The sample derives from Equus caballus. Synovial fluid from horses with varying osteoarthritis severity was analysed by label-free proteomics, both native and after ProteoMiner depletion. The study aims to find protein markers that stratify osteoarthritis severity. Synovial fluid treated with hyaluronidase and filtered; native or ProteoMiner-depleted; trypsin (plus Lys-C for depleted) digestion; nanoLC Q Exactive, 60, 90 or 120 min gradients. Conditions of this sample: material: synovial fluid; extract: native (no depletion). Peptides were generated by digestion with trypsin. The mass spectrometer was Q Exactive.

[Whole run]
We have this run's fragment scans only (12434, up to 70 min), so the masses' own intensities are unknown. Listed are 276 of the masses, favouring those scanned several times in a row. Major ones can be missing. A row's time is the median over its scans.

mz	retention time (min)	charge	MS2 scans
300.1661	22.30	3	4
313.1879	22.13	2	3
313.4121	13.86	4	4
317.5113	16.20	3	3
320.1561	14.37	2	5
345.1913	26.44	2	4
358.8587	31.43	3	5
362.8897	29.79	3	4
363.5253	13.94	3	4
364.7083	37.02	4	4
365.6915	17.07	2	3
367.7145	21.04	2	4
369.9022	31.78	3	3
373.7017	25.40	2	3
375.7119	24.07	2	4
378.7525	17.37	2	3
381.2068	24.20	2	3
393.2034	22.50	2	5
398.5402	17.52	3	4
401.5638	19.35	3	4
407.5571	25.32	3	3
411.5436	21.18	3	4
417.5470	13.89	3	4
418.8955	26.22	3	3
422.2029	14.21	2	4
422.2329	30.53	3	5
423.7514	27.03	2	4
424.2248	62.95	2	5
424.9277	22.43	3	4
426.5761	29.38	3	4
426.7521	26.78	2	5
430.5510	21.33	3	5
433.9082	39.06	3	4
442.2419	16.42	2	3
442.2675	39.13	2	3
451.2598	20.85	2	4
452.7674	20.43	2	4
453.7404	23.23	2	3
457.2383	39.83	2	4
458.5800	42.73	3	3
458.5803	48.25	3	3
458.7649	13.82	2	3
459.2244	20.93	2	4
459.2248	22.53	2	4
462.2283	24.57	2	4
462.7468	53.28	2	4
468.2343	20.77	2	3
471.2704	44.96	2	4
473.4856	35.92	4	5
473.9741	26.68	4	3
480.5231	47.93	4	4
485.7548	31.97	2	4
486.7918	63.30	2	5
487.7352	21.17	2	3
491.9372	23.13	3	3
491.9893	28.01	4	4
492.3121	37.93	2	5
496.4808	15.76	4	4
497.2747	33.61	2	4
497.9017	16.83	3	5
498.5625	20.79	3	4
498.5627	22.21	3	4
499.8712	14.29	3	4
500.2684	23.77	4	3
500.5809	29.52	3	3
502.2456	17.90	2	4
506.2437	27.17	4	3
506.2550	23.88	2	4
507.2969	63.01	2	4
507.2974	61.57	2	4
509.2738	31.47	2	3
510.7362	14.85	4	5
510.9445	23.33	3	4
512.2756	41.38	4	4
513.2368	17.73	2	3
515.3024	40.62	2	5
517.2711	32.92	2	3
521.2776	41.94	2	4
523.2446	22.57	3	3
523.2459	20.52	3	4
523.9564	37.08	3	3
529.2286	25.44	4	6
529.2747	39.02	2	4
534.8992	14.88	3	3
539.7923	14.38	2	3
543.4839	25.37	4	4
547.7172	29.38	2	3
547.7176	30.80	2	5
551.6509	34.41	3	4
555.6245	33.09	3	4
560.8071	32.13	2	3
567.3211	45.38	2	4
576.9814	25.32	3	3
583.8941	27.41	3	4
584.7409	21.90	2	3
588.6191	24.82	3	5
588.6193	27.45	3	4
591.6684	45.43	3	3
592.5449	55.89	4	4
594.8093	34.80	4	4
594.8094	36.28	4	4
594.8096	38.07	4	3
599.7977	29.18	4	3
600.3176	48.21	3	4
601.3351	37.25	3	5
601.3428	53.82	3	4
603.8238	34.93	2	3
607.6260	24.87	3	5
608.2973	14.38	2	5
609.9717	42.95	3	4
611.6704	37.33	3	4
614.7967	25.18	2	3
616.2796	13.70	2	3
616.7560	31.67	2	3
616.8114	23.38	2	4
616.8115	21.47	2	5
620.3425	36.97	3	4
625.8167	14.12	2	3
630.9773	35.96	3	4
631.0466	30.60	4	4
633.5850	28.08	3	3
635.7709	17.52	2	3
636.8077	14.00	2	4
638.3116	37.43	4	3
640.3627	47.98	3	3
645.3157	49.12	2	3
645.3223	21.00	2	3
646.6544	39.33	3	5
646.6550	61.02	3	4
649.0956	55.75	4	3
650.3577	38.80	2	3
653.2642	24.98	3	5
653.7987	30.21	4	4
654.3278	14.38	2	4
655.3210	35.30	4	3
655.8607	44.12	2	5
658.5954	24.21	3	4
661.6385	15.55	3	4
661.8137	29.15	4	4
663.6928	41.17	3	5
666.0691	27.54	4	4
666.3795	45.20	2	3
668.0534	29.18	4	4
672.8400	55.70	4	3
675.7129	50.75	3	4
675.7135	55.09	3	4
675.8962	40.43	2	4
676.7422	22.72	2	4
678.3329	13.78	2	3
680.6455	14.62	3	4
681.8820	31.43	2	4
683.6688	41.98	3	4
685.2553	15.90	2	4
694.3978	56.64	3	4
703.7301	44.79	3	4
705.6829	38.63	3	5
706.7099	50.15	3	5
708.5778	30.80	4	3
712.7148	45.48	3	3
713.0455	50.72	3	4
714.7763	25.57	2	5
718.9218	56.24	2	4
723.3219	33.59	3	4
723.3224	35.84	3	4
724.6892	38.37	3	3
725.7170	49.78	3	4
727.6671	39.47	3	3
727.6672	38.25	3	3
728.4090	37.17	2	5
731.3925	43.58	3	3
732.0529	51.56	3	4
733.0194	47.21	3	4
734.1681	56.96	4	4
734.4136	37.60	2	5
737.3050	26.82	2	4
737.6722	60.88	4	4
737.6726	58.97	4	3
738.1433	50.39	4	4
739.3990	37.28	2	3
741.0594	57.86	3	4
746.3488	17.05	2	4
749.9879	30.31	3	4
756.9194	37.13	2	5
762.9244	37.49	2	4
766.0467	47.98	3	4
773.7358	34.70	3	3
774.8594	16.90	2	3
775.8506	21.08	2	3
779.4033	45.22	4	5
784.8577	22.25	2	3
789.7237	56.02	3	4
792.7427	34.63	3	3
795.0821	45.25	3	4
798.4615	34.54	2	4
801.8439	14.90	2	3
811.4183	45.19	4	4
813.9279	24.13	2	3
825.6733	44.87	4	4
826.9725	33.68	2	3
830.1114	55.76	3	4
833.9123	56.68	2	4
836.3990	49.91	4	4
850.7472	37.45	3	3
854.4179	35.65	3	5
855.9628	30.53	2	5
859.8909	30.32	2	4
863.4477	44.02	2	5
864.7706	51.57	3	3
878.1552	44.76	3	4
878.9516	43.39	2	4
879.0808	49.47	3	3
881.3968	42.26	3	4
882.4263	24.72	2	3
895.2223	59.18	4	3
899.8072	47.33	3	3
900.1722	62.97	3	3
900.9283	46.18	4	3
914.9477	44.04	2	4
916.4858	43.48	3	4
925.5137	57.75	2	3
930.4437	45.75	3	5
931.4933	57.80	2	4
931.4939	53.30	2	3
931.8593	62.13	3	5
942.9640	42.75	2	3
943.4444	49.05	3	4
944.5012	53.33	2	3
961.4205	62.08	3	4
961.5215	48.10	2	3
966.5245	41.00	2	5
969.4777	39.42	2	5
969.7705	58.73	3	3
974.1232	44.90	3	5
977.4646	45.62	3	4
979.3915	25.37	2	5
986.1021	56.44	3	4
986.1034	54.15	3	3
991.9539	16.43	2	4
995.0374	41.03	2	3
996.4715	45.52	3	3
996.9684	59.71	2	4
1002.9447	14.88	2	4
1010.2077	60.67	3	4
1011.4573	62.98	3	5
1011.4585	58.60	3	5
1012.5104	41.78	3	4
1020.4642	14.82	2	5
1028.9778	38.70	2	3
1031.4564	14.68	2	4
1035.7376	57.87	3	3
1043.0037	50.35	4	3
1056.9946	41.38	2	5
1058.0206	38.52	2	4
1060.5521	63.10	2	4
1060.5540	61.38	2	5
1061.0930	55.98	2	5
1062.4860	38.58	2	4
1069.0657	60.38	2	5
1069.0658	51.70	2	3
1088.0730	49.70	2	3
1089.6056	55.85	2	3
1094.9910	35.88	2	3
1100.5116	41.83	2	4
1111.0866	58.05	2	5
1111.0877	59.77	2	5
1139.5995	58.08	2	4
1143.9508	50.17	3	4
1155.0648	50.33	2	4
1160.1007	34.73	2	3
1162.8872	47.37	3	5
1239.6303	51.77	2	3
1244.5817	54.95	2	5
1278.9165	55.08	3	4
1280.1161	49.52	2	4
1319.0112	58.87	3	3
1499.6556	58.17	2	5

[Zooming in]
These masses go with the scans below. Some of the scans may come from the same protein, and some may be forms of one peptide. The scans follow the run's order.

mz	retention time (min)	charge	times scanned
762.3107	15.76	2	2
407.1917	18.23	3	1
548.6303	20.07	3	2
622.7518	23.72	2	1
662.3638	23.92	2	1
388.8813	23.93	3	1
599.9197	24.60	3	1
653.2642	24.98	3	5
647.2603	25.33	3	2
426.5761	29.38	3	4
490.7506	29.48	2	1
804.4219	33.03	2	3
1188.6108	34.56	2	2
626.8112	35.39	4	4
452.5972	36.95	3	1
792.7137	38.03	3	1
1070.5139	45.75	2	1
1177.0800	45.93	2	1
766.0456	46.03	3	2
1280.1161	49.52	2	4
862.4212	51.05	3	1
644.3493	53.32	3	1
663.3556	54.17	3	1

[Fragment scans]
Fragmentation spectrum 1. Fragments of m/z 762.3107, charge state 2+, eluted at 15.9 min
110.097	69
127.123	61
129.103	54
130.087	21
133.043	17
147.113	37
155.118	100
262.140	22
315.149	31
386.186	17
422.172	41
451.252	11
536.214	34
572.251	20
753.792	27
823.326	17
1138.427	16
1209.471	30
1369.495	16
Top hit: [Delta:H(2)C(2)]-KC[Carbamidomethyl]AADESAENC[Carbamidomethyl]DK (prob. 90%)
Annotated peaks: 127.123 is a1, 129.103 is y1-H2O, 130.087 is y1-NH3, 133.043 is Imm-C(cam), 147.113 is y1, 155.118 is b1, 262.140 is y2, 315.149 is b2, 386.186 is b3, 422.172 is y3, 536.214 is y4, 572.251 is b5, 753.792 is parent-NH3++, 823.326 is y7, 1138.427 is y10, 1209.471 is y11, 1369.495 is y12

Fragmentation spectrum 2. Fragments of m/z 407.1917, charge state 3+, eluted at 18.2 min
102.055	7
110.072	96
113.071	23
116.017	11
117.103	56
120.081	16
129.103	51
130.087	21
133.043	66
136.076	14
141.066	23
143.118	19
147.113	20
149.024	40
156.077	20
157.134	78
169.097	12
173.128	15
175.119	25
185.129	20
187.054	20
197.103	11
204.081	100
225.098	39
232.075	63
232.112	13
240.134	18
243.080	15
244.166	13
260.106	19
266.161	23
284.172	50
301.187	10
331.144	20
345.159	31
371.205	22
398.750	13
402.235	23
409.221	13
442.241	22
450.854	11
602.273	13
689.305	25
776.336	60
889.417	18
Top hit: VC[Carbamidomethyl]ALSSC[Carbamidomethyl]ASHK (prob. 99%)
Annotated peaks: 110.072 is Imm-H, 129.103 is y1-H2O, 130.087 is y1-NH3, 133.043 is Imm-C(cam), 147.113 is y1, 232.112 is a2, 260.106 is b2, 266.161 is y2-H2O, 284.172 is y2, 331.144 is b3, 345.159 is y6++, 371.205 is y3, 442.241 is y4, 602.273 is y5, 689.305 is y6, 776.336 is y7, 889.417 is y8

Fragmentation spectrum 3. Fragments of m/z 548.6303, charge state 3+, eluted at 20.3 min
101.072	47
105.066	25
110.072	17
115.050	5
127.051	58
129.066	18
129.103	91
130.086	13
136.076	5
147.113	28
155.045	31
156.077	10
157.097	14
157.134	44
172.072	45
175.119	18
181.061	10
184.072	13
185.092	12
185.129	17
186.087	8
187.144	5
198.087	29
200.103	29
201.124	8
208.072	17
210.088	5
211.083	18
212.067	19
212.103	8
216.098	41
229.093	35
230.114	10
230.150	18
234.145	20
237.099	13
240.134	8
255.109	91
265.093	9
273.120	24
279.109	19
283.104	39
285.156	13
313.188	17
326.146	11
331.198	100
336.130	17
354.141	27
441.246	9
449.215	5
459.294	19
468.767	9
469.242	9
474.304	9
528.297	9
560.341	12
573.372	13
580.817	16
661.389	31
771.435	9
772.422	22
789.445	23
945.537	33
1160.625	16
Top hit: GNGAAISQGVQTTKPSK (prob. 99%)
Annotated peaks: 101.072 is Imm-Q, 129.066 is internal GA, 129.103 is y1-H2O, 130.086 is y1-NH3, 147.113 is y1, 155.045 is b2-NH3, 157.097 is y3-H2O++, 157.134 is internal AI-CO, 172.072 is b2, 185.092 is internal PS, 185.129 is internal AI, 186.087 is internal QG, 198.087 is internal SQ-H2O, 200.103 is internal GAA, 201.124 is internal IS, 211.083 is b3-H2O, 212.067 is b3-NH3, 212.103 is internal QT-H2O, 216.098 is internal SQ, 229.093 is b3, 230.114 is internal QT, 230.150 is y4++, 234.145 is y2, 255.109 is internal SQG-H2O, 273.120 is internal SQG, 283.104 is b4-NH3, 285.156 is internal QGV, 313.188 is y3-H2O, 331.198 is y3, 354.141 is b5-NH3, 459.294 is y4, 528.297 is y10-H2O++, 560.341 is y5, 580.817 is y11++, 661.389 is y6, 771.435 is y7-H2O, 772.422 is y7-NH3, 789.445 is y7, 945.537 is y9, 1160.625 is y11

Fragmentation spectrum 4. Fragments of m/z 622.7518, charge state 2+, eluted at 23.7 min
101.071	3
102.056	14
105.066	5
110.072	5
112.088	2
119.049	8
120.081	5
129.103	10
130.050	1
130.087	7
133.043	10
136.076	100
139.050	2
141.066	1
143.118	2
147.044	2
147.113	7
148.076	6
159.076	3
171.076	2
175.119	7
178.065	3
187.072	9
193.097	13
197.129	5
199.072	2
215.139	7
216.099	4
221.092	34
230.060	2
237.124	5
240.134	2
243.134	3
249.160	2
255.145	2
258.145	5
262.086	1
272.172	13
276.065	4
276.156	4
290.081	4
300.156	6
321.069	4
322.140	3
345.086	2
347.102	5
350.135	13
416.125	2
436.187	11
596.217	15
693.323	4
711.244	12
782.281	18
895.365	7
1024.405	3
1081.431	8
Top hit: YGELADC[Carbamidomethyl]C[Carbamidomethyl]EK (prob. 99%)
Annotated peaks: 102.056 is Imm-E, 129.103 is y1-H2O, 130.087 is y1-NH3, 133.043 is Imm-C(cam), 136.076 is Imm-Y, 147.113 is y1, 159.076 is internal GE-CO, 187.072 is internal GE, 193.097 is a2, 215.139 is internal EL-CO, 221.092 is b2, 243.134 is internal EL, 258.145 is y2-H2O, 262.086 is internal C[Carbamidomethyl]E-CO, 276.065 is internal DC[Carbamidomethyl], 276.156 is y2, 290.081 is internal C[Carbamidomethyl]E, 300.156 is internal GEL, 321.069 is internal C[Carbamidomethyl]C[Carbamidomethyl], 322.140 is a3, 347.102 is internal ADC[Carbamidomethyl], 350.135 is b3, 436.187 is y3, 596.217 is y4, 711.244 is y5, 782.281 is y6, 895.365 is y7, 1024.405 is y8, 1081.431 is y9

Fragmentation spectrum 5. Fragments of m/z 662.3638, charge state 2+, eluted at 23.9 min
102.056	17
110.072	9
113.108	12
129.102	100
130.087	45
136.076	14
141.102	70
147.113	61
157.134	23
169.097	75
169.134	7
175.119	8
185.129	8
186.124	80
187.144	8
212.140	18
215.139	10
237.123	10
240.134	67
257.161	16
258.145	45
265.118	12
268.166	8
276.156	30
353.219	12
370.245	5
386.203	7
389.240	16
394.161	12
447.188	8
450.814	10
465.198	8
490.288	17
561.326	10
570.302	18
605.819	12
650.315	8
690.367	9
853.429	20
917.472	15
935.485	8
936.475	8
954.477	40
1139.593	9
Top hit: IAK[Carbamidomethyl]TYEATLEK (prob. 90%)
Annotated peaks: 102.056 is Imm-E, 129.102 is y1-H2O, 130.087 is y1-NH3, 136.076 is Imm-Y, 147.113 is y1, 157.134 is a2, 185.129 is b2, 187.144 is internal TL-CO, 215.139 is internal TL, 237.123 is internal TY-CO, 257.161 is internal AK[Carbamidomethyl], 258.145 is y2-H2O, 265.118 is internal TY, 276.156 is y2, 353.219 is b3-NH3, 370.245 is b3, 389.240 is y3, 394.161 is internal TYE, 465.198 is internal TYEA, 490.288 is y4, 561.326 is y5, 570.302 is y9++, 605.819 is y10++, 690.367 is y6, 853.429 is y7, 917.472 is b8-H2O, 935.485 is b8, 936.475 is y8-H2O, 954.477 is y8, 1139.593 is y9

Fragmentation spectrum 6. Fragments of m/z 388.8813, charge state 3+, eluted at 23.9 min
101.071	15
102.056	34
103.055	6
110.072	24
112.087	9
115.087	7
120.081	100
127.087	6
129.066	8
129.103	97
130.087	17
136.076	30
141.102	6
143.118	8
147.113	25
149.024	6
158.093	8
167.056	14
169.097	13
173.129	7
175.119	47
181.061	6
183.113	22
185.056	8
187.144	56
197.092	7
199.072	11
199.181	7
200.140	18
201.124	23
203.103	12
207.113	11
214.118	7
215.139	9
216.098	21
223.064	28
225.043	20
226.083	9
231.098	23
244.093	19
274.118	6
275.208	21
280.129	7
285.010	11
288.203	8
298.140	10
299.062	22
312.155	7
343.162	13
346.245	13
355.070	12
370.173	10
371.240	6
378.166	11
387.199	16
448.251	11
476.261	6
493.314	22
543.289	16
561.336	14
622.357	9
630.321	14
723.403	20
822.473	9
Top hit: VNEVTEFAKK (prob. 99%)
Annotated peaks: 102.056 is Imm-E, 120.081 is Imm-F, 129.103 is y1-H2O, 130.087 is y1-NH3, 147.113 is y1, 197.092 is b2-NH3, 214.118 is b2, 275.208 is y2, 343.162 is b3, 346.245 is y3, 378.166 is internal TEF, 476.261 is y8++, 493.314 is y4, 622.357 is y5, 723.403 is y6, 822.473 is y7

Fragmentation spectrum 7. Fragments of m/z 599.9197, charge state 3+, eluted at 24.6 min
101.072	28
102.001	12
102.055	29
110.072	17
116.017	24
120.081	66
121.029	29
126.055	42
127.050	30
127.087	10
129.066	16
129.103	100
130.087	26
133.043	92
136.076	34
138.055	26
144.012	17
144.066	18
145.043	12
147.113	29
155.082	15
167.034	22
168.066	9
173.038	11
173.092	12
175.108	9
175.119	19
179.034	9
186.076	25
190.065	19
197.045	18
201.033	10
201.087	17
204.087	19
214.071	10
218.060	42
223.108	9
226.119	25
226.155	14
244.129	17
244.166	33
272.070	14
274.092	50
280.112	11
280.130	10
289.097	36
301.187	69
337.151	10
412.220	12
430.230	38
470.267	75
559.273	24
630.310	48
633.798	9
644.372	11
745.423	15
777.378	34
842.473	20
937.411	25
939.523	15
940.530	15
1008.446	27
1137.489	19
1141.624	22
Top hit: C[Carbamidomethyl]GAEDKEAC[Carbamidomethyl]FAEEGPK (prob. 99%)
Annotated peaks: 102.055 is Imm-E, 120.081 is Imm-F, 129.103 is y1-H2O, 130.087 is y1-NH3, 133.043 is a1, 147.113 is y1, 190.065 is a2, 218.060 is b2, 226.155 is y2-H2O, 244.166 is y2, 289.097 is b3, 301.187 is y3, 412.220 is y4-H2O, 430.230 is y4, 559.273 is y5, 630.310 is y6, 777.378 is y7, 937.411 is y8, 1008.446 is y9, 1137.489 is y10

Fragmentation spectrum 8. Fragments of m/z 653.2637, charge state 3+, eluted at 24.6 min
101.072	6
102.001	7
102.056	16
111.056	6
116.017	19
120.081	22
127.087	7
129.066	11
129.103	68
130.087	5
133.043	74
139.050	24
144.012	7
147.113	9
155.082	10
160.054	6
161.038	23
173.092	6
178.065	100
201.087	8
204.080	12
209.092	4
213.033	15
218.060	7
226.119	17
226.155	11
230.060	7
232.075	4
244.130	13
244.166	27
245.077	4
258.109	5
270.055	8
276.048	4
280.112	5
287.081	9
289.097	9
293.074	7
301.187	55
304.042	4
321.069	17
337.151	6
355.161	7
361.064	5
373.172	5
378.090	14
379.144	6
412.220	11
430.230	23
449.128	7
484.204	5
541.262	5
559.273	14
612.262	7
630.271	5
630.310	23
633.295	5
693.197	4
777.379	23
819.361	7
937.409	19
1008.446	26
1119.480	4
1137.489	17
Compared with scan 7, this peptide measures about 160.03 Da heavier. Recurring here: that scan's y3, y4, y5, y6, y7, y8, y9 and y10. Shifted by that mass: scan 7's b2 to 378.090 (b3 here), b3 to 449.128 (b4 here).
Top hit: C[Carbamidomethyl]C[Carbamidomethyl]GAEDKEAC[Carbamidomethyl]FAEEGPK (prob. 99%)
Annotated peaks: 101.072 is internal GA-CO, 102.056 is Imm-E, 120.081 is Imm-F, 127.087 is internal GP-CO, 129.066 is internal GA, 129.103 is y1-H2O, 130.087 is y1-NH3, 133.043 is a1, 147.113 is y1, 155.082 is internal GP, 173.092 is internal AE-CO, 201.087 is internal AE, 204.080 is internal AC[Carbamidomethyl]-CO, 218.060 is internal C[Carbamidomethyl]G, 226.155 is y2-H2O, 232.075 is internal AC[Carbamidomethyl], 244.130 is internal DK, 244.166 is y2, 245.077 is internal ED, 258.109 is internal GAE, 289.097 is internal C[Carbamidomethyl]GA, 293.074 is a2, 301.187 is y3, 321.069 is b2, 355.161 is internal EDK-H2O, 373.172 is internal EDK, 378.090 is b3, 379.144 is internal AC[Carbamidomethyl]F, 412.220 is y4-H2O, 430.230 is y4, 449.128 is b4, 541.262 is y5-H2O, 559.273 is y5, 630.310 is y6, 633.295 is y11++, 693.197 is b6, 777.379 is y7, 819.361 is y15++, 937.409 is y8, 1008.446 is y9, 1119.480 is y10-H2O, 1137.489 is y10

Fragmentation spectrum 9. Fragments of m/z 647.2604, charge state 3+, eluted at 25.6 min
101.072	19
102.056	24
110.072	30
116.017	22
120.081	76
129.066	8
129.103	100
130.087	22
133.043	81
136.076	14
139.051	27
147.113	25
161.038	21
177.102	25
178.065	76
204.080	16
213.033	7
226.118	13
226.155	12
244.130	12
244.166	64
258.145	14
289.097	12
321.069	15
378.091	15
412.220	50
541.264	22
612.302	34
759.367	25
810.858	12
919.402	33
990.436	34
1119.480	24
Relative to scan 8, this peptide measures about 18.01 Da lighter. Shared peaks include that scan's b2, b3, y1 and y2. Shifted by that mass: scan 8's y4 to 412.220, y5 to 541.264, y6 to 612.302, y7 to 759.367, y8 to 919.402.
Top hit: C[Carbamidomethyl]C[Carbamidomethyl]GAEDKEAC[Carbamidomethyl]FAEE[Dehydrated]GPK (prob. 60%); or C[Carbamidomethyl]C[Carbamidomethyl]GAEDKEAC[Carbamidomethyl]FAE[Dehydrated]EGPK (prob. 25%)
Annotated peaks (best match): 101.072 is internal GA-CO, 102.056 is Imm-E, 120.081 is Imm-F, 129.066 is internal GA, 129.103 is y1-H2O, 130.087 is y1-NH3, 133.043 is a1, 147.113 is y1, 226.155 is y2-H2O, 244.130 is internal DK, 244.166 is y2, 258.145 is internal KE, 289.097 is internal C[Carbamidomethyl]GA, 321.069 is b2, 378.091 is b3, 412.220 is y4, 541.264 is y5, 612.302 is y6, 759.367 is y7, 919.402 is y8, 990.436 is y9, 1119.480 is y10

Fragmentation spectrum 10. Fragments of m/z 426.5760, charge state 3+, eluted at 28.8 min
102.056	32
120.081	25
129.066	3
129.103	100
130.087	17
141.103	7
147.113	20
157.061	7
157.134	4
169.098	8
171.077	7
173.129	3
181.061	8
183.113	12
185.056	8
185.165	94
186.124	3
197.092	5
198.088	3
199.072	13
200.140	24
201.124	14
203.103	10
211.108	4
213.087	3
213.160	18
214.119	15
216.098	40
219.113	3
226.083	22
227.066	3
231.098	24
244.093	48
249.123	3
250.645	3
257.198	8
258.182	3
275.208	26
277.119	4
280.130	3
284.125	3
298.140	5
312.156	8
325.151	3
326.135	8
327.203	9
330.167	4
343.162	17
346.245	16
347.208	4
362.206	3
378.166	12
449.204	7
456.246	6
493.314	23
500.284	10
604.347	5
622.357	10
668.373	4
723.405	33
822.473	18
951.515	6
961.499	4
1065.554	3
Against scan 6, this peptide measures about 113.08 Da heavier. Shared peaks include that scan's y1, y2, y3, y4, y5, y6 and y7. Shifted by that mass: that scan's b2 to 327.203 (b3 here), b3 to 456.246 (b4 here).
Top hit: LVNEVTEFAKK (prob. 99%)
Annotated peaks: 102.056 is Imm-E, 120.081 is Imm-F, 129.103 is y1-H2O, 130.087 is y1-NH3, 147.113 is y1, 185.165 is a2, 213.160 is b2, 257.198 is y2-H2O, 258.182 is y2-NH3, 275.208 is y2, 312.156 is internal EVT-H2O, 325.151 is internal VNE-H2O, 327.203 is b3, 330.167 is internal EVT, 343.162 is internal VNE, 346.245 is y3, 347.208 is internal FAK, 362.206 is y6++, 378.166 is internal TEF, 449.204 is internal TEFA, 456.246 is b4, 493.314 is y4, 604.347 is y5-H2O, 622.357 is y5, 723.405 is y6, 822.473 is y7, 951.515 is y8, 1065.554 is y9

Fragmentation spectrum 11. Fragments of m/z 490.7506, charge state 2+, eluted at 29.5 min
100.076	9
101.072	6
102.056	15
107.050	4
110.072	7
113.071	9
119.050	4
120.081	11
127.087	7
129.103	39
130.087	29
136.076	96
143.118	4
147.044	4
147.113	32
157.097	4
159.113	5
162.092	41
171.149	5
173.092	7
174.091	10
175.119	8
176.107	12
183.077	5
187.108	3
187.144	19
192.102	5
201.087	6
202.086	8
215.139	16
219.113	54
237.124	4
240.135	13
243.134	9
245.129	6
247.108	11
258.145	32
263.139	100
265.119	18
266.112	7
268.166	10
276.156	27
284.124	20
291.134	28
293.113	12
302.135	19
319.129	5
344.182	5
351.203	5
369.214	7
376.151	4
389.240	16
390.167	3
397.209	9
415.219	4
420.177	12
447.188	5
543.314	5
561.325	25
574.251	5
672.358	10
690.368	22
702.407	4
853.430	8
Against scan 5, this peptide measures about 343.23 Da lighter. Shared peaks include scan 5's y1, y2, y3, y5, y6 and y7.
Top hit: [Delta:H(2)C(2)]-TYEATLEK (prob. 90%)
Annotated peaks: 100.076 is a1, 102.056 is Imm-E, 129.103 is y1-H2O, 130.087 is y1-NH3, 136.076 is Imm-Y, 147.113 is y1, 173.092 is internal AT, 183.077 is internal EA-H2O, 187.144 is internal TL-CO, 201.087 is internal EA, 215.139 is internal TL, 243.134 is internal LE, 258.145 is y2-H2O, 263.139 is a2, 265.119 is internal YE-CO, 276.156 is y2, 284.124 is internal EAT-H2O, 291.134 is b2, 293.113 is internal YE, 302.135 is internal EAT, 344.182 is internal TLE, 389.240 is y3, 415.219 is internal EATL, 420.177 is b3, 543.314 is y5-H2O, 561.325 is y5, 574.251 is b5-H2O, 672.358 is y6-H2O, 690.368 is y6, 853.430 is y7

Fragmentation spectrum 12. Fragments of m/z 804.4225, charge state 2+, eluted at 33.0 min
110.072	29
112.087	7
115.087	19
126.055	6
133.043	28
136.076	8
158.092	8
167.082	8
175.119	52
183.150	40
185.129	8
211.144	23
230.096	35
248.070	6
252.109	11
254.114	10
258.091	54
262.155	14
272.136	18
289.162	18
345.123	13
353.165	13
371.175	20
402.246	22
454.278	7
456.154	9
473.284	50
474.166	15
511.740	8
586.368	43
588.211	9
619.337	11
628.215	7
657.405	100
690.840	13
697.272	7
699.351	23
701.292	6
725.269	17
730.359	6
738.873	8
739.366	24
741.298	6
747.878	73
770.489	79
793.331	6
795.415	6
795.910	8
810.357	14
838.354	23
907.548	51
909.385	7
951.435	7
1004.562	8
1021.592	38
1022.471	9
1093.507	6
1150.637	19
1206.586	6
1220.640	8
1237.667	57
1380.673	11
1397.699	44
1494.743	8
Top hit: LPC[Carbamidomethyl]SENHLALALNR (prob. 99%)
Annotated peaks: 110.072 is Imm-H, 112.087 is Imm-R-NH3, 133.043 is Imm-C(cam), 158.092 is y1-NH3, 175.119 is y1, 183.150 is a2, 185.129 is internal LA, 211.144 is b2, 230.096 is internal PC[Carbamidomethyl]-CO, 248.070 is internal C[Carbamidomethyl]S, 252.109 is internal NH, 258.091 is internal PC[Carbamidomethyl], 272.136 is y2-NH3, 289.162 is y2, 345.123 is internal PC[Carbamidomethyl]S, 353.165 is b3-H2O, 371.175 is b3, 402.246 is y3, 454.278 is y8++, 473.284 is y4, 474.166 is internal PC[Carbamidomethyl]SE, 511.740 is b9++, 586.368 is y5, 588.211 is internal PC[Carbamidomethyl]SEN, 619.337 is y11++, 657.405 is y6, 690.840 is y12-NH3++, 699.351 is y12++, 701.292 is b6, 725.269 is internal PC[Carbamidomethyl]SENH, 738.873 is y13-H2O++, 739.366 is y13-NH3++, 747.878 is y13++, 770.489 is y7, 795.415 is parent-H2O++, 795.910 is parent-NH3++, 810.357 is a7, 838.354 is b7, 907.548 is y8, 951.435 is b8, 1004.562 is y9-NH3, 1021.592 is y9, 1022.471 is b9, 1150.637 is y10, 1206.586 is b11, 1220.640 is y11-NH3, 1237.667 is y11, 1380.673 is y12-NH3, 1397.699 is y12, 1494.743 is y13

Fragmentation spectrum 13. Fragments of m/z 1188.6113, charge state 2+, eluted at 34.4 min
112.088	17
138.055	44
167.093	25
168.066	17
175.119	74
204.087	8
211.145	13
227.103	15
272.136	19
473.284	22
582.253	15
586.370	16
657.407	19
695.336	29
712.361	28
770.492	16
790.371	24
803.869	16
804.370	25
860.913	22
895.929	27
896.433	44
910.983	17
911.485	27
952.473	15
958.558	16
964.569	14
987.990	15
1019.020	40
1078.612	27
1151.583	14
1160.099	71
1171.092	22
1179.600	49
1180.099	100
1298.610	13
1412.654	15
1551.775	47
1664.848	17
Against scan 12, this peptide measures about 768.38 Da heavier. Shared peaks include scan 12's b2, y1, y4, y5, y6 and y7. Moved by the same mass, divided by the ion's charge: that scan's b9++ to 895.929 (b15++ here).
Top hit: LPESERLPC[Carbamidomethyl]SENH[Carbamidomethyl]LALALNR (prob. 90%)
Annotated peaks: 112.088 is Imm-R-NH3, 175.119 is y1, 211.145 is b2, 227.103 is internal PE, 272.136 is y2-NH3, 473.284 is y4, 586.370 is y5, 657.407 is y6, 695.336 is b6-NH3, 712.361 is b6, 770.492 is y7, 803.869 is b13++, 804.370 is b13++ 13C, 895.929 is b15++, 896.433 is b15++ 13C, 910.983 is y15++, 911.485 is y15++ 13C, 952.473 is b16++, 964.569 is y8, 987.990 is b17++, 1019.020 is y17++, 1078.612 is y9, 1179.600 is parent-H2O++, 1180.099 is parent-NH3++, 1298.610 is b11, 1412.654 is b12, 1551.775 is y13, 1664.848 is y14

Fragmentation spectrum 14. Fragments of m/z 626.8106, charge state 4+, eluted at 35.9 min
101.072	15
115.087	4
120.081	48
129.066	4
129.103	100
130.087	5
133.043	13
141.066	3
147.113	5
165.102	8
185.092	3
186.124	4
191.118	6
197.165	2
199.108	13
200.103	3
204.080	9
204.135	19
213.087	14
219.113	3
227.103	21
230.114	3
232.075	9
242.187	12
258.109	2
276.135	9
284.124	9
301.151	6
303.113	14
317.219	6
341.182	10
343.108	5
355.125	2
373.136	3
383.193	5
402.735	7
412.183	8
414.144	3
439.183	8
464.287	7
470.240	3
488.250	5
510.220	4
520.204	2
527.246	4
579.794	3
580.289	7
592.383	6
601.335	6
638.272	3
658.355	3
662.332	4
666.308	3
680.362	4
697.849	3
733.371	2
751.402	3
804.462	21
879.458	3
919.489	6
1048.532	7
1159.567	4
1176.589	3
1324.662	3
Top hit: LKPEPDAQC[Carbamidomethyl]AAFQEDPDKFLGK (prob. 99%)
Annotated peaks: 101.072 is Imm-Q, 120.081 is Imm-F, 129.103 is y1-H2O, 130.087 is y1-NH3, 133.043 is Imm-C(cam), 147.113 is y1, 186.124 is y2-H2O, 204.135 is y2, 242.187 is b2, 284.124 is internal PDA, 303.113 is internal C[Carbamidomethyl]AA, 317.219 is y3, 341.182 is internal PDK, 355.125 is internal QED-H2O, 373.136 is internal QED, 402.735 is y7++, 412.183 is internal PDAQ, 439.183 is internal PEPD, 464.287 is y4, 488.250 is internal PDKF, 510.220 is internal PEPDA, 520.204 is internal FQED, 579.794 is y10-H2O++, 580.289 is y10-NH3++, 592.383 is y5, 601.335 is internal PDKFL, 658.355 is internal PDKFLG, 662.332 is y11++, 680.362 is b6, 697.849 is y12++, 733.371 is y13++, 751.402 is b7, 804.462 is y7, 879.458 is b8, 919.489 is y8, 1048.532 is y9, 1159.567 is y10-NH3, 1176.589 is y10

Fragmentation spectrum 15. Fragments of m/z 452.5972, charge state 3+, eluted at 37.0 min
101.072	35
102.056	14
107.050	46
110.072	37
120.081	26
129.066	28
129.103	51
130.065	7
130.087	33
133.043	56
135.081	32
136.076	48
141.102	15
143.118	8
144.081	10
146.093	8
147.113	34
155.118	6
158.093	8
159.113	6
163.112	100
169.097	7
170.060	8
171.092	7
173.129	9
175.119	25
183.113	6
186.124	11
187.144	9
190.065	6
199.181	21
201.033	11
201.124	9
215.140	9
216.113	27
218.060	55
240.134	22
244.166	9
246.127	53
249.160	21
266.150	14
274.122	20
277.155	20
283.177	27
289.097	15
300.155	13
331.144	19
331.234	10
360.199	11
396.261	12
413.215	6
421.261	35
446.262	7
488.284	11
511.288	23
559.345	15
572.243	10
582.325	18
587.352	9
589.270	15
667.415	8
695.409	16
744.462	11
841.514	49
Top hit: AGC[Carbamidomethyl]LIPK[Carbamidomethyl]LDALK (prob. 90%)
Annotated peaks: 101.072 is a2, 129.066 is b2, 129.103 is y1-H2O, 130.087 is y1-NH3, 133.043 is Imm-C(cam), 147.113 is y1, 289.097 is b3, 300.155 is internal LDA, 331.144 is internal GC[Carbamidomethyl]L, 331.234 is y3, 396.261 is internal IPK[Carbamidomethyl], 421.261 is y7++, 446.262 is y4, 511.288 is internal PK[Carbamidomethyl]LD, 559.345 is y5, 582.325 is internal PK[Carbamidomethyl]LDA, 695.409 is internal PK[Carbamidomethyl]LDAL, 744.462 is y6, 841.514 is y7

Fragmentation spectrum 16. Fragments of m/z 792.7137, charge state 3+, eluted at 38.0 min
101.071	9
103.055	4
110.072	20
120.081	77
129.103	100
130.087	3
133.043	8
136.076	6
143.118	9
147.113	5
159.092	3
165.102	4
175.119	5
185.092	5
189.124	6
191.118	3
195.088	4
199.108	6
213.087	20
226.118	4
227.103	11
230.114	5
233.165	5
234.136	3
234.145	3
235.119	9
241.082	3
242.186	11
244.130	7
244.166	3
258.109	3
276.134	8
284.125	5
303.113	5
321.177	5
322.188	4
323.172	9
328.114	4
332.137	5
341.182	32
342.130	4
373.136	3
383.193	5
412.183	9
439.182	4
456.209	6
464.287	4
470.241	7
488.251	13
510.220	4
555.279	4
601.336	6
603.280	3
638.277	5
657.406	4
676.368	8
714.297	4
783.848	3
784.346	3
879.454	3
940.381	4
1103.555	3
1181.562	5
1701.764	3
Relative to scan 14, the neutral mass is about 128.09 Da lighter. Recurring here: scan 14's b2 and b8. Shifted by that mass: scan 14's y3 to 189.124 (y2 here), y5 to 464.287 (y4 here), y7 to 676.368 (y6 here).
Top hit: LKPEPDAQC[Carbamidomethyl]AAFQEDPDKFLG (prob. 75%)
Annotated peaks: 101.071 is Imm-Q, 120.081 is Imm-F, 133.043 is Imm-C(cam), 189.124 is y2, 242.186 is b2, 284.125 is internal PDA, 303.113 is internal C[Carbamidomethyl]AA, 328.114 is internal DPD, 341.182 is internal PDK, 342.130 is internal EPD, 373.136 is internal QED, 412.183 is internal PDAQ, 439.182 is internal PEPD, 456.209 is internal DPDK, 464.287 is y4, 488.251 is internal PDKF, 510.220 is internal PEPDA, 601.336 is internal PDKFL, 638.277 is internal PEPDAQ, 676.368 is y6, 879.454 is b8, 1181.562 is b11

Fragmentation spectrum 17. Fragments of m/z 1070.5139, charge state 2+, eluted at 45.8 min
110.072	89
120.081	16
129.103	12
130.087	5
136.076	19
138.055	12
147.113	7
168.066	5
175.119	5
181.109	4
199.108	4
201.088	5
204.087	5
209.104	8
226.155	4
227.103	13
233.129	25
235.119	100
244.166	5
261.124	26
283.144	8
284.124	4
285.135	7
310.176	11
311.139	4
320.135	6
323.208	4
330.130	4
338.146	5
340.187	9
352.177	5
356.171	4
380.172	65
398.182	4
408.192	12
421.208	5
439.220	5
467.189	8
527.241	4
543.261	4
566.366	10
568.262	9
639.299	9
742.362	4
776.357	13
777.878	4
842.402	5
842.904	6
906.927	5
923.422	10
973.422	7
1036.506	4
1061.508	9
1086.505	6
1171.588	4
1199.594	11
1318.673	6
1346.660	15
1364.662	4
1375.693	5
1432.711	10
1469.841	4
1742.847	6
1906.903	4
Top hit: HPYFYGPELLFHAEEYK (prob. 99%)
Annotated peaks: 110.072 is Imm-H, 120.081 is Imm-F, 129.103 is y1-H2O, 130.087 is y1-NH3, 136.076 is Imm-Y, 147.113 is y1, 181.109 is internal HA-CO, 199.108 is internal PE-CO, 201.088 is internal AE, 209.104 is internal HA, 227.103 is internal PE, 233.129 is internal PY-CO, 235.119 is b2, 261.124 is internal PY, 283.144 is internal YF-CO, 284.124 is internal GPE, 285.135 is internal FH, 310.176 is y2, 311.139 is internal YF, 320.135 is internal HAE-H2O, 330.130 is internal AEE, 338.146 is internal HAE, 340.187 is internal PEL, 356.171 is internal FHA, 380.172 is b3-H2O, 398.182 is b3, 408.192 is internal PYF, 421.208 is y3-H2O, 439.220 is y3, 467.189 is internal HAEE, 527.241 is b4-H2O, 568.262 is y4, 639.299 is y5, 742.362 is b12-H2O++, 776.357 is y6, 777.878 is b13-H2O++, 842.402 is b14-H2O++, 842.904 is b14-H2O++ 13C, 906.927 is b15-H2O++, 923.422 is y7, 973.422 is b8-H2O, 1036.506 is y8, 1061.508 is parent-H2O++, 1086.505 is b9-H2O, 1199.594 is b10-H2O, 1346.660 is b11-H2O, 1364.662 is b11, 1375.693 is y11, 1432.711 is y12, 1742.847 is y14

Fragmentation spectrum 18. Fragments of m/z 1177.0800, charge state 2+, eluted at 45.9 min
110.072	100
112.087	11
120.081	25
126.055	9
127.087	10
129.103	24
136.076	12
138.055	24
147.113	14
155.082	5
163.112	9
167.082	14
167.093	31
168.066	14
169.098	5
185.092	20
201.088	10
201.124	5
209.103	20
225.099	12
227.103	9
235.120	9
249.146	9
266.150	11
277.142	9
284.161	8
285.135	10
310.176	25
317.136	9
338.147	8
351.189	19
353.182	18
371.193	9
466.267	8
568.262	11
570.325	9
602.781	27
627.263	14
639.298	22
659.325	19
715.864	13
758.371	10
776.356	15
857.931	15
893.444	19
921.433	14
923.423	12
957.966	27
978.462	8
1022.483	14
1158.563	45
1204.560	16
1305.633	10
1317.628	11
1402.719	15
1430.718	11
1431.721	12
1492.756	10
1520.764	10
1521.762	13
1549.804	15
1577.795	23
Against scan 17, this peptide measures about 213.13 Da heavier. The peaks in common include that scan's y1, y2, y4, y5, y6 and y7. Moved by the same mass: scan 17's b11 to 1577.795 (b12 here).
Top hit: RH[Carbamidomethyl]PYFYGPELLFHAEEYK (prob. 60%); or [Carbamidomethyl]-RHPYFYGPELLFHAEEYK (prob. 10%)
Annotated peaks (best match): 110.072 is Imm-H, 112.087 is Imm-R-NH3, 120.081 is Imm-F, 127.087 is internal GP-CO, 129.103 is y1-H2O, 136.076 is Imm-Y, 147.113 is y1, 155.082 is internal GP, 201.088 is internal AE, 209.103 is internal HA, 227.103 is internal PE, 285.135 is internal FH, 310.176 is y2, 338.147 is internal HAE, 351.189 is b2, 568.262 is y4, 602.781 is b9++, 639.298 is y5, 659.325 is b10++, 715.864 is b11++, 758.371 is b5, 776.356 is y6, 857.931 is b13++, 893.444 is b14++, 921.433 is b6, 923.423 is y7, 957.966 is b15++, 978.462 is b7, 1022.483 is b16++, 1204.560 is b9, 1317.628 is b10, 1402.719 is a11, 1430.718 is b11, 1431.721 is b11 13C, 1549.804 is a12, 1577.795 is b12

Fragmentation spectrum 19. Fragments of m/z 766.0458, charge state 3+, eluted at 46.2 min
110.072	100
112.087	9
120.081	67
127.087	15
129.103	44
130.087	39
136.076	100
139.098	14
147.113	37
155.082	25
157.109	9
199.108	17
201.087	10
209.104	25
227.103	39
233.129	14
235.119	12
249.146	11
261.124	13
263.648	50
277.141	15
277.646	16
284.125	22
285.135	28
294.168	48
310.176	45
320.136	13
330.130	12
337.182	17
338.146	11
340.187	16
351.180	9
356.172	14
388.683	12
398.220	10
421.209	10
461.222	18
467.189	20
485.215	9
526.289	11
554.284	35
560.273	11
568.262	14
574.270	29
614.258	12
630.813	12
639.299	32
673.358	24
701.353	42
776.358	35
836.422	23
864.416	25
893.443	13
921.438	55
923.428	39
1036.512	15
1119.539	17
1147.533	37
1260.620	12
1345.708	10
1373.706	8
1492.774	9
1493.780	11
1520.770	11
Compared with scan 17, this peptide measures about 156.10 Da heavier. Recurring here: that scan's y1, y2, y4, y5, y6, y7 and y8. Shifted by that mass: that scan's b3 to 554.284 (b4 here), b11 to 1520.770 (b12 here).
Top hit: RHPYFYGPELLFHAEEYK (prob. 99%)
Annotated peaks: 110.072 is Imm-H, 112.087 is Imm-R-NH3, 120.081 is Imm-F, 127.087 is internal GP-CO, 129.103 is y1-H2O, 130.087 is y1-NH3, 136.076 is Imm-Y, 147.113 is y1, 155.082 is internal GP, 199.108 is internal PE-CO, 201.087 is internal AE, 209.104 is internal HA, 227.103 is internal PE, 233.129 is internal PY-CO, 235.119 is internal HP, 261.124 is internal PY, 277.141 is b2-NH3, 277.646 is b4++, 284.125 is internal GPE, 285.135 is internal FH, 294.168 is b2, 310.176 is y2, 320.136 is internal HAE-H2O, 330.130 is internal AEE, 338.146 is internal HAE, 340.187 is internal PEL, 351.180 is b5++, 356.172 is internal FHA, 388.683 is y6++, 398.220 is internal LFH, 421.209 is y3-H2O, 461.222 is b7++, 467.189 is internal HAEE, 485.215 is internal FHAE, 526.289 is a4, 554.284 is b4, 568.262 is y4, 574.270 is b9++, 630.813 is b10++, 639.299 is y5, 673.358 is a5, 701.353 is b5, 776.358 is y6, 836.422 is a6, 864.416 is b6, 893.443 is a7, 921.438 is b7, 923.428 is y7, 1036.512 is y8, 1119.539 is a9, 1147.533 is b9, 1260.620 is b10, 1345.708 is a11, 1373.706 is b11, 1492.774 is a12, 1493.780 is a12 13C, 1520.770 is b12

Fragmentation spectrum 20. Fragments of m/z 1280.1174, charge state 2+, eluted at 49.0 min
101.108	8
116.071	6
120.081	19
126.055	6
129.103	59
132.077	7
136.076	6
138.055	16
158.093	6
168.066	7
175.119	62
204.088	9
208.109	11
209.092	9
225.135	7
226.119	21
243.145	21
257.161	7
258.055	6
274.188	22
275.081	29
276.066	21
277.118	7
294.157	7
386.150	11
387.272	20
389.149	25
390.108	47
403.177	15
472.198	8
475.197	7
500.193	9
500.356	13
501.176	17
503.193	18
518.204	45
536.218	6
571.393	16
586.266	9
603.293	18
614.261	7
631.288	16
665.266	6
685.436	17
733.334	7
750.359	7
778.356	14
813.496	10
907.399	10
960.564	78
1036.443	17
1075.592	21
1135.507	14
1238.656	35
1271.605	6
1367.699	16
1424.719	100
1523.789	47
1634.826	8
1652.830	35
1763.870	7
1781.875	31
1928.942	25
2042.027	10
Top hit: KNC[Carbamidomethyl]DLFEEVGEYDFQNALIVR (prob. 99%)
Annotated peaks: 101.108 is a1, 120.081 is Imm-F, 136.076 is Imm-Y, 158.093 is y1-NH3, 175.119 is y1, 225.135 is b2-H2O, 226.119 is b2-NH3, 243.145 is b2, 257.161 is y2-NH3, 274.188 is y2, 275.081 is internal NC[Carbamidomethyl], 276.066 is internal C[Carbamidomethyl]D, 277.118 is internal FE, 386.150 is b3-NH3, 387.272 is y3, 389.149 is internal C[Carbamidomethyl]DL, 390.108 is internal NC[Carbamidomethyl]D, 403.177 is b3, 500.193 is b4-H2O, 500.356 is y4, 501.176 is b4-NH3, 503.193 is internal NC[Carbamidomethyl]DL, 518.204 is b4, 536.218 is internal C[Carbamidomethyl]DLF, 571.393 is y5, 603.293 is a5, 614.261 is b5-NH3, 631.288 is b5, 685.436 is y6, 750.359 is a6, 778.356 is b6, 813.496 is y7, 907.399 is b7, 960.564 is y8, 1036.443 is b8, 1075.592 is y9, 1135.507 is b9, 1238.656 is y10, 1271.605 is parent-NH3++, 1367.699 is y11, 1424.719 is y12, 1523.789 is y13, 1634.826 is y14-H2O, 1652.830 is y14, 1763.870 is y15-H2O, 1781.875 is y15, 1928.942 is y16, 2042.027 is y17

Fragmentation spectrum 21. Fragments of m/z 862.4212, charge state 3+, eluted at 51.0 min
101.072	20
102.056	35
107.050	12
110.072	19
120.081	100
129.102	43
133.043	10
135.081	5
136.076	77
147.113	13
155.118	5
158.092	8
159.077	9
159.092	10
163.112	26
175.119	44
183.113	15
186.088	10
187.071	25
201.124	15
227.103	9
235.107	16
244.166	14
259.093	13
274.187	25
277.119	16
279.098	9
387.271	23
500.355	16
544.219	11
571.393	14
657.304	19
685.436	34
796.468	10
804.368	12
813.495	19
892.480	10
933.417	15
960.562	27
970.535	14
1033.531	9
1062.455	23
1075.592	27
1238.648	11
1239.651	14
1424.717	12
Against scan 20, this peptide measures about 26.02 Da heavier. Recurring here: scan 20's y4, y5, y6, y7, y8, y9, y10 and y12. Moved by the same mass: scan 20's b4 to 544.219, b5 to 657.304, b6 to 804.368, b7 to 933.417, b8 to 1062.455.
Top hit: [Delta:H(2)C(2)]-KNC[Carbamidomethyl]DLFEEVGEYDFQNALIVR (prob. 85%)
Annotated peaks: 101.072 is Imm-Q, 102.056 is Imm-E, 120.081 is Imm-F, 133.043 is Imm-C(cam), 136.076 is Imm-Y, 155.118 is b1, 158.092 is y1-NH3, 159.077 is internal GE-CO, 175.119 is y1, 186.088 is internal NA, 187.071 is internal GE, 259.093 is internal EE, 274.187 is y2, 277.119 is internal FE, 279.098 is internal YD, 387.271 is y3, 500.355 is y4, 544.219 is b4, 571.393 is y5, 657.304 is b5, 685.436 is y6, 796.468 is y7-NH3, 804.368 is b6, 813.495 is y7, 933.417 is b7, 960.562 is y8, 1062.455 is b8, 1075.592 is y9, 1238.648 is y10, 1239.651 is y10 13C, 1424.717 is y12

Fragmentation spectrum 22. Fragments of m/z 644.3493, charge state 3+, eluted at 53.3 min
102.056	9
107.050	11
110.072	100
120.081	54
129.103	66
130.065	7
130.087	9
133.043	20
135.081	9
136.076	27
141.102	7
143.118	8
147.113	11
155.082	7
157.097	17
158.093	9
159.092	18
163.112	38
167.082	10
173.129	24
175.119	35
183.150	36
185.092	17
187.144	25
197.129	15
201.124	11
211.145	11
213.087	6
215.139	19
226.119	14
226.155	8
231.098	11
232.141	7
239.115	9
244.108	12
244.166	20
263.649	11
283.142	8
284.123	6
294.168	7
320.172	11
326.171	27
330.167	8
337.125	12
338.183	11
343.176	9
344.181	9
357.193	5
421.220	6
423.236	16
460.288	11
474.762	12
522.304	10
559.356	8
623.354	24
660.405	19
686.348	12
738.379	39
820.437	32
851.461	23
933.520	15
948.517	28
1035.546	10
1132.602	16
Top hit: ITEVWGIPSPIDTVFTR (prob. 99%)
Annotated peaks: 102.056 is Imm-E, 120.081 is Imm-F, 158.093 is y1-NH3, 159.092 is Imm-W, 175.119 is y1, 187.144 is a2, 197.129 is b2-H2O, 215.139 is b2, 326.171 is b3-H2O, 330.167 is internal TEV, 343.176 is internal VWG, 344.181 is b3, 357.193 is internal WGI, 423.236 is y3, 474.762 is y8++, 522.304 is y4, 623.354 is y5, 686.348 is b6, 738.379 is y6, 851.461 is y7, 948.517 is y8, 1035.546 is y9, 1132.602 is y10

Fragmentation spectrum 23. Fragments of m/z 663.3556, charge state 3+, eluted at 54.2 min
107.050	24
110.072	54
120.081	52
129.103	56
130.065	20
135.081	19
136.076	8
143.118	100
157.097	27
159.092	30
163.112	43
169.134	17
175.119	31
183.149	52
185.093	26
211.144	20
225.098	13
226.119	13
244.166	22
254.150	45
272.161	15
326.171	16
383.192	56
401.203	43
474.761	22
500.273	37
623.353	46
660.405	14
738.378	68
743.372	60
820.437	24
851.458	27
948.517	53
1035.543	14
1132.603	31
Relative to scan 22, this peptide measures about 57.02 Da heavier. Recurring here: that scan's y1, y5, y6, y7, y8, y8++, y9 and y10. Shifted by that mass: that scan's b2 to 272.161, b3 to 401.203, b6 to 743.372.
Top hit: [Carbamidomethyl]-ITEVWGIPSPIDTVFTR (prob. 75%)
Annotated peaks: 120.081 is Imm-F, 143.118 is a1, 157.097 is internal PS-CO, 159.092 is Imm-W, 175.119 is y1, 183.149 is internal IP-CO, 185.093 is internal PS, 211.144 is internal IP, 244.166 is a2, 254.150 is b2-H2O, 272.161 is b2, 326.171 is internal PID, 383.192 is b3-H2O, 401.203 is b3, 474.761 is y8++, 500.273 is b4, 623.353 is y5, 738.378 is y6, 743.372 is b6, 851.458 is y7, 948.517 is y8, 1035.543 is y9, 1132.603 is y10

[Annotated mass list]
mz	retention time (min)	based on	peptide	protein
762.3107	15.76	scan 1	[Delta:H(2)C(2)]-KC[Carbamidomethyl]AADESAENC[Carbamidomethyl]DK	ALB
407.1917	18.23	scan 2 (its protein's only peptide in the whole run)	VC[Carbamidomethyl]ALSSC[Carbamidomethyl]ASHK	Aldo-keto reductase family 1 member B1 (K9K208) (rests on one peptide)
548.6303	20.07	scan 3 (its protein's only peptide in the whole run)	GNGAAISQGVQTTKPSK	IGL (rests on one peptide)
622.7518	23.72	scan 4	YGELADC[Carbamidomethyl]C[Carbamidomethyl]EK	ALB
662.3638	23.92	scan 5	IAK[Carbamidomethyl]TYEATLEK	ALB
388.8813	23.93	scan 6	VNEVTEFAKK	ALB
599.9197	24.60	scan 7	C[Carbamidomethyl]GAEDKEAC[Carbamidomethyl]FAEEGPK	a variant or close relative of ALB
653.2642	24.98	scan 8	C[Carbamidomethyl]C[Carbamidomethyl]GAEDKEAC[Carbamidomethyl]FAEEGPK	a variant or close relative of ALB
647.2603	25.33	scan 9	C[Carbamidomethyl]C[Carbamidomethyl]GAEDKEAC[Carbamidomethyl]FAEE[Dehydrated]GPK (site uncertain)	a variant or close relative of ALB
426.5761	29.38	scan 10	LVNEVTEFAKK	ALB
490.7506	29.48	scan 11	[Delta:H(2)C(2)]-TYEATLEK	ALB
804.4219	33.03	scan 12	LPC[Carbamidomethyl]SENHLALALNR	ALB
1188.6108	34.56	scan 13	LPESERLPC[Carbamidomethyl]SENH[Carbamidomethyl]LALALNR	ALB
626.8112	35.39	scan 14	LKPEPDAQC[Carbamidomethyl]AAFQEDPDKFLGK	ALB
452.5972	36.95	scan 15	AGC[Carbamidomethyl]LIPK[Carbamidomethyl]LDALK	a variant or close relative of ALB
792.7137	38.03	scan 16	LKPEPDAQC[Carbamidomethyl]AAFQEDPDKFLG (uncertain)	ALB, if the peptide is right
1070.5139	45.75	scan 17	HPYFYGPELLFHAEEYK	ALB
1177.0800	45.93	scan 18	RH[Carbamidomethyl]PYFYGPELLFHAEEYK (uncertain)	ALB, if the peptide is right
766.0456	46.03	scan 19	RHPYFYGPELLFHAEEYK	ALB
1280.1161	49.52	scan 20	KNC[Carbamidomethyl]DLFEEVGEYDFQNALIVR	ALB
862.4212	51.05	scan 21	[Delta:H(2)C(2)]-KNC[Carbamidomethyl]DLFEEVGEYDFQNALIVR	ALB
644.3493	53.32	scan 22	ITEVWGIPSPIDTVFTR	SMB domain-containing protein (F6VTD3)
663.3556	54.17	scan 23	[Carbamidomethyl]-ITEVWGIPSPIDTVFTR (uncertain)	SMB domain-containing protein (F6VTD3), if the peptide is right

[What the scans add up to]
- Scans 1, 4, 5, 6, 7, 8, 9, 10, 11, 12, 13, 14, 15, 17, 19, 20 and 21: 15 peptides of Albumin (ALB, P35747) or of its close relatives. Scans 16 and 18 may belong here too.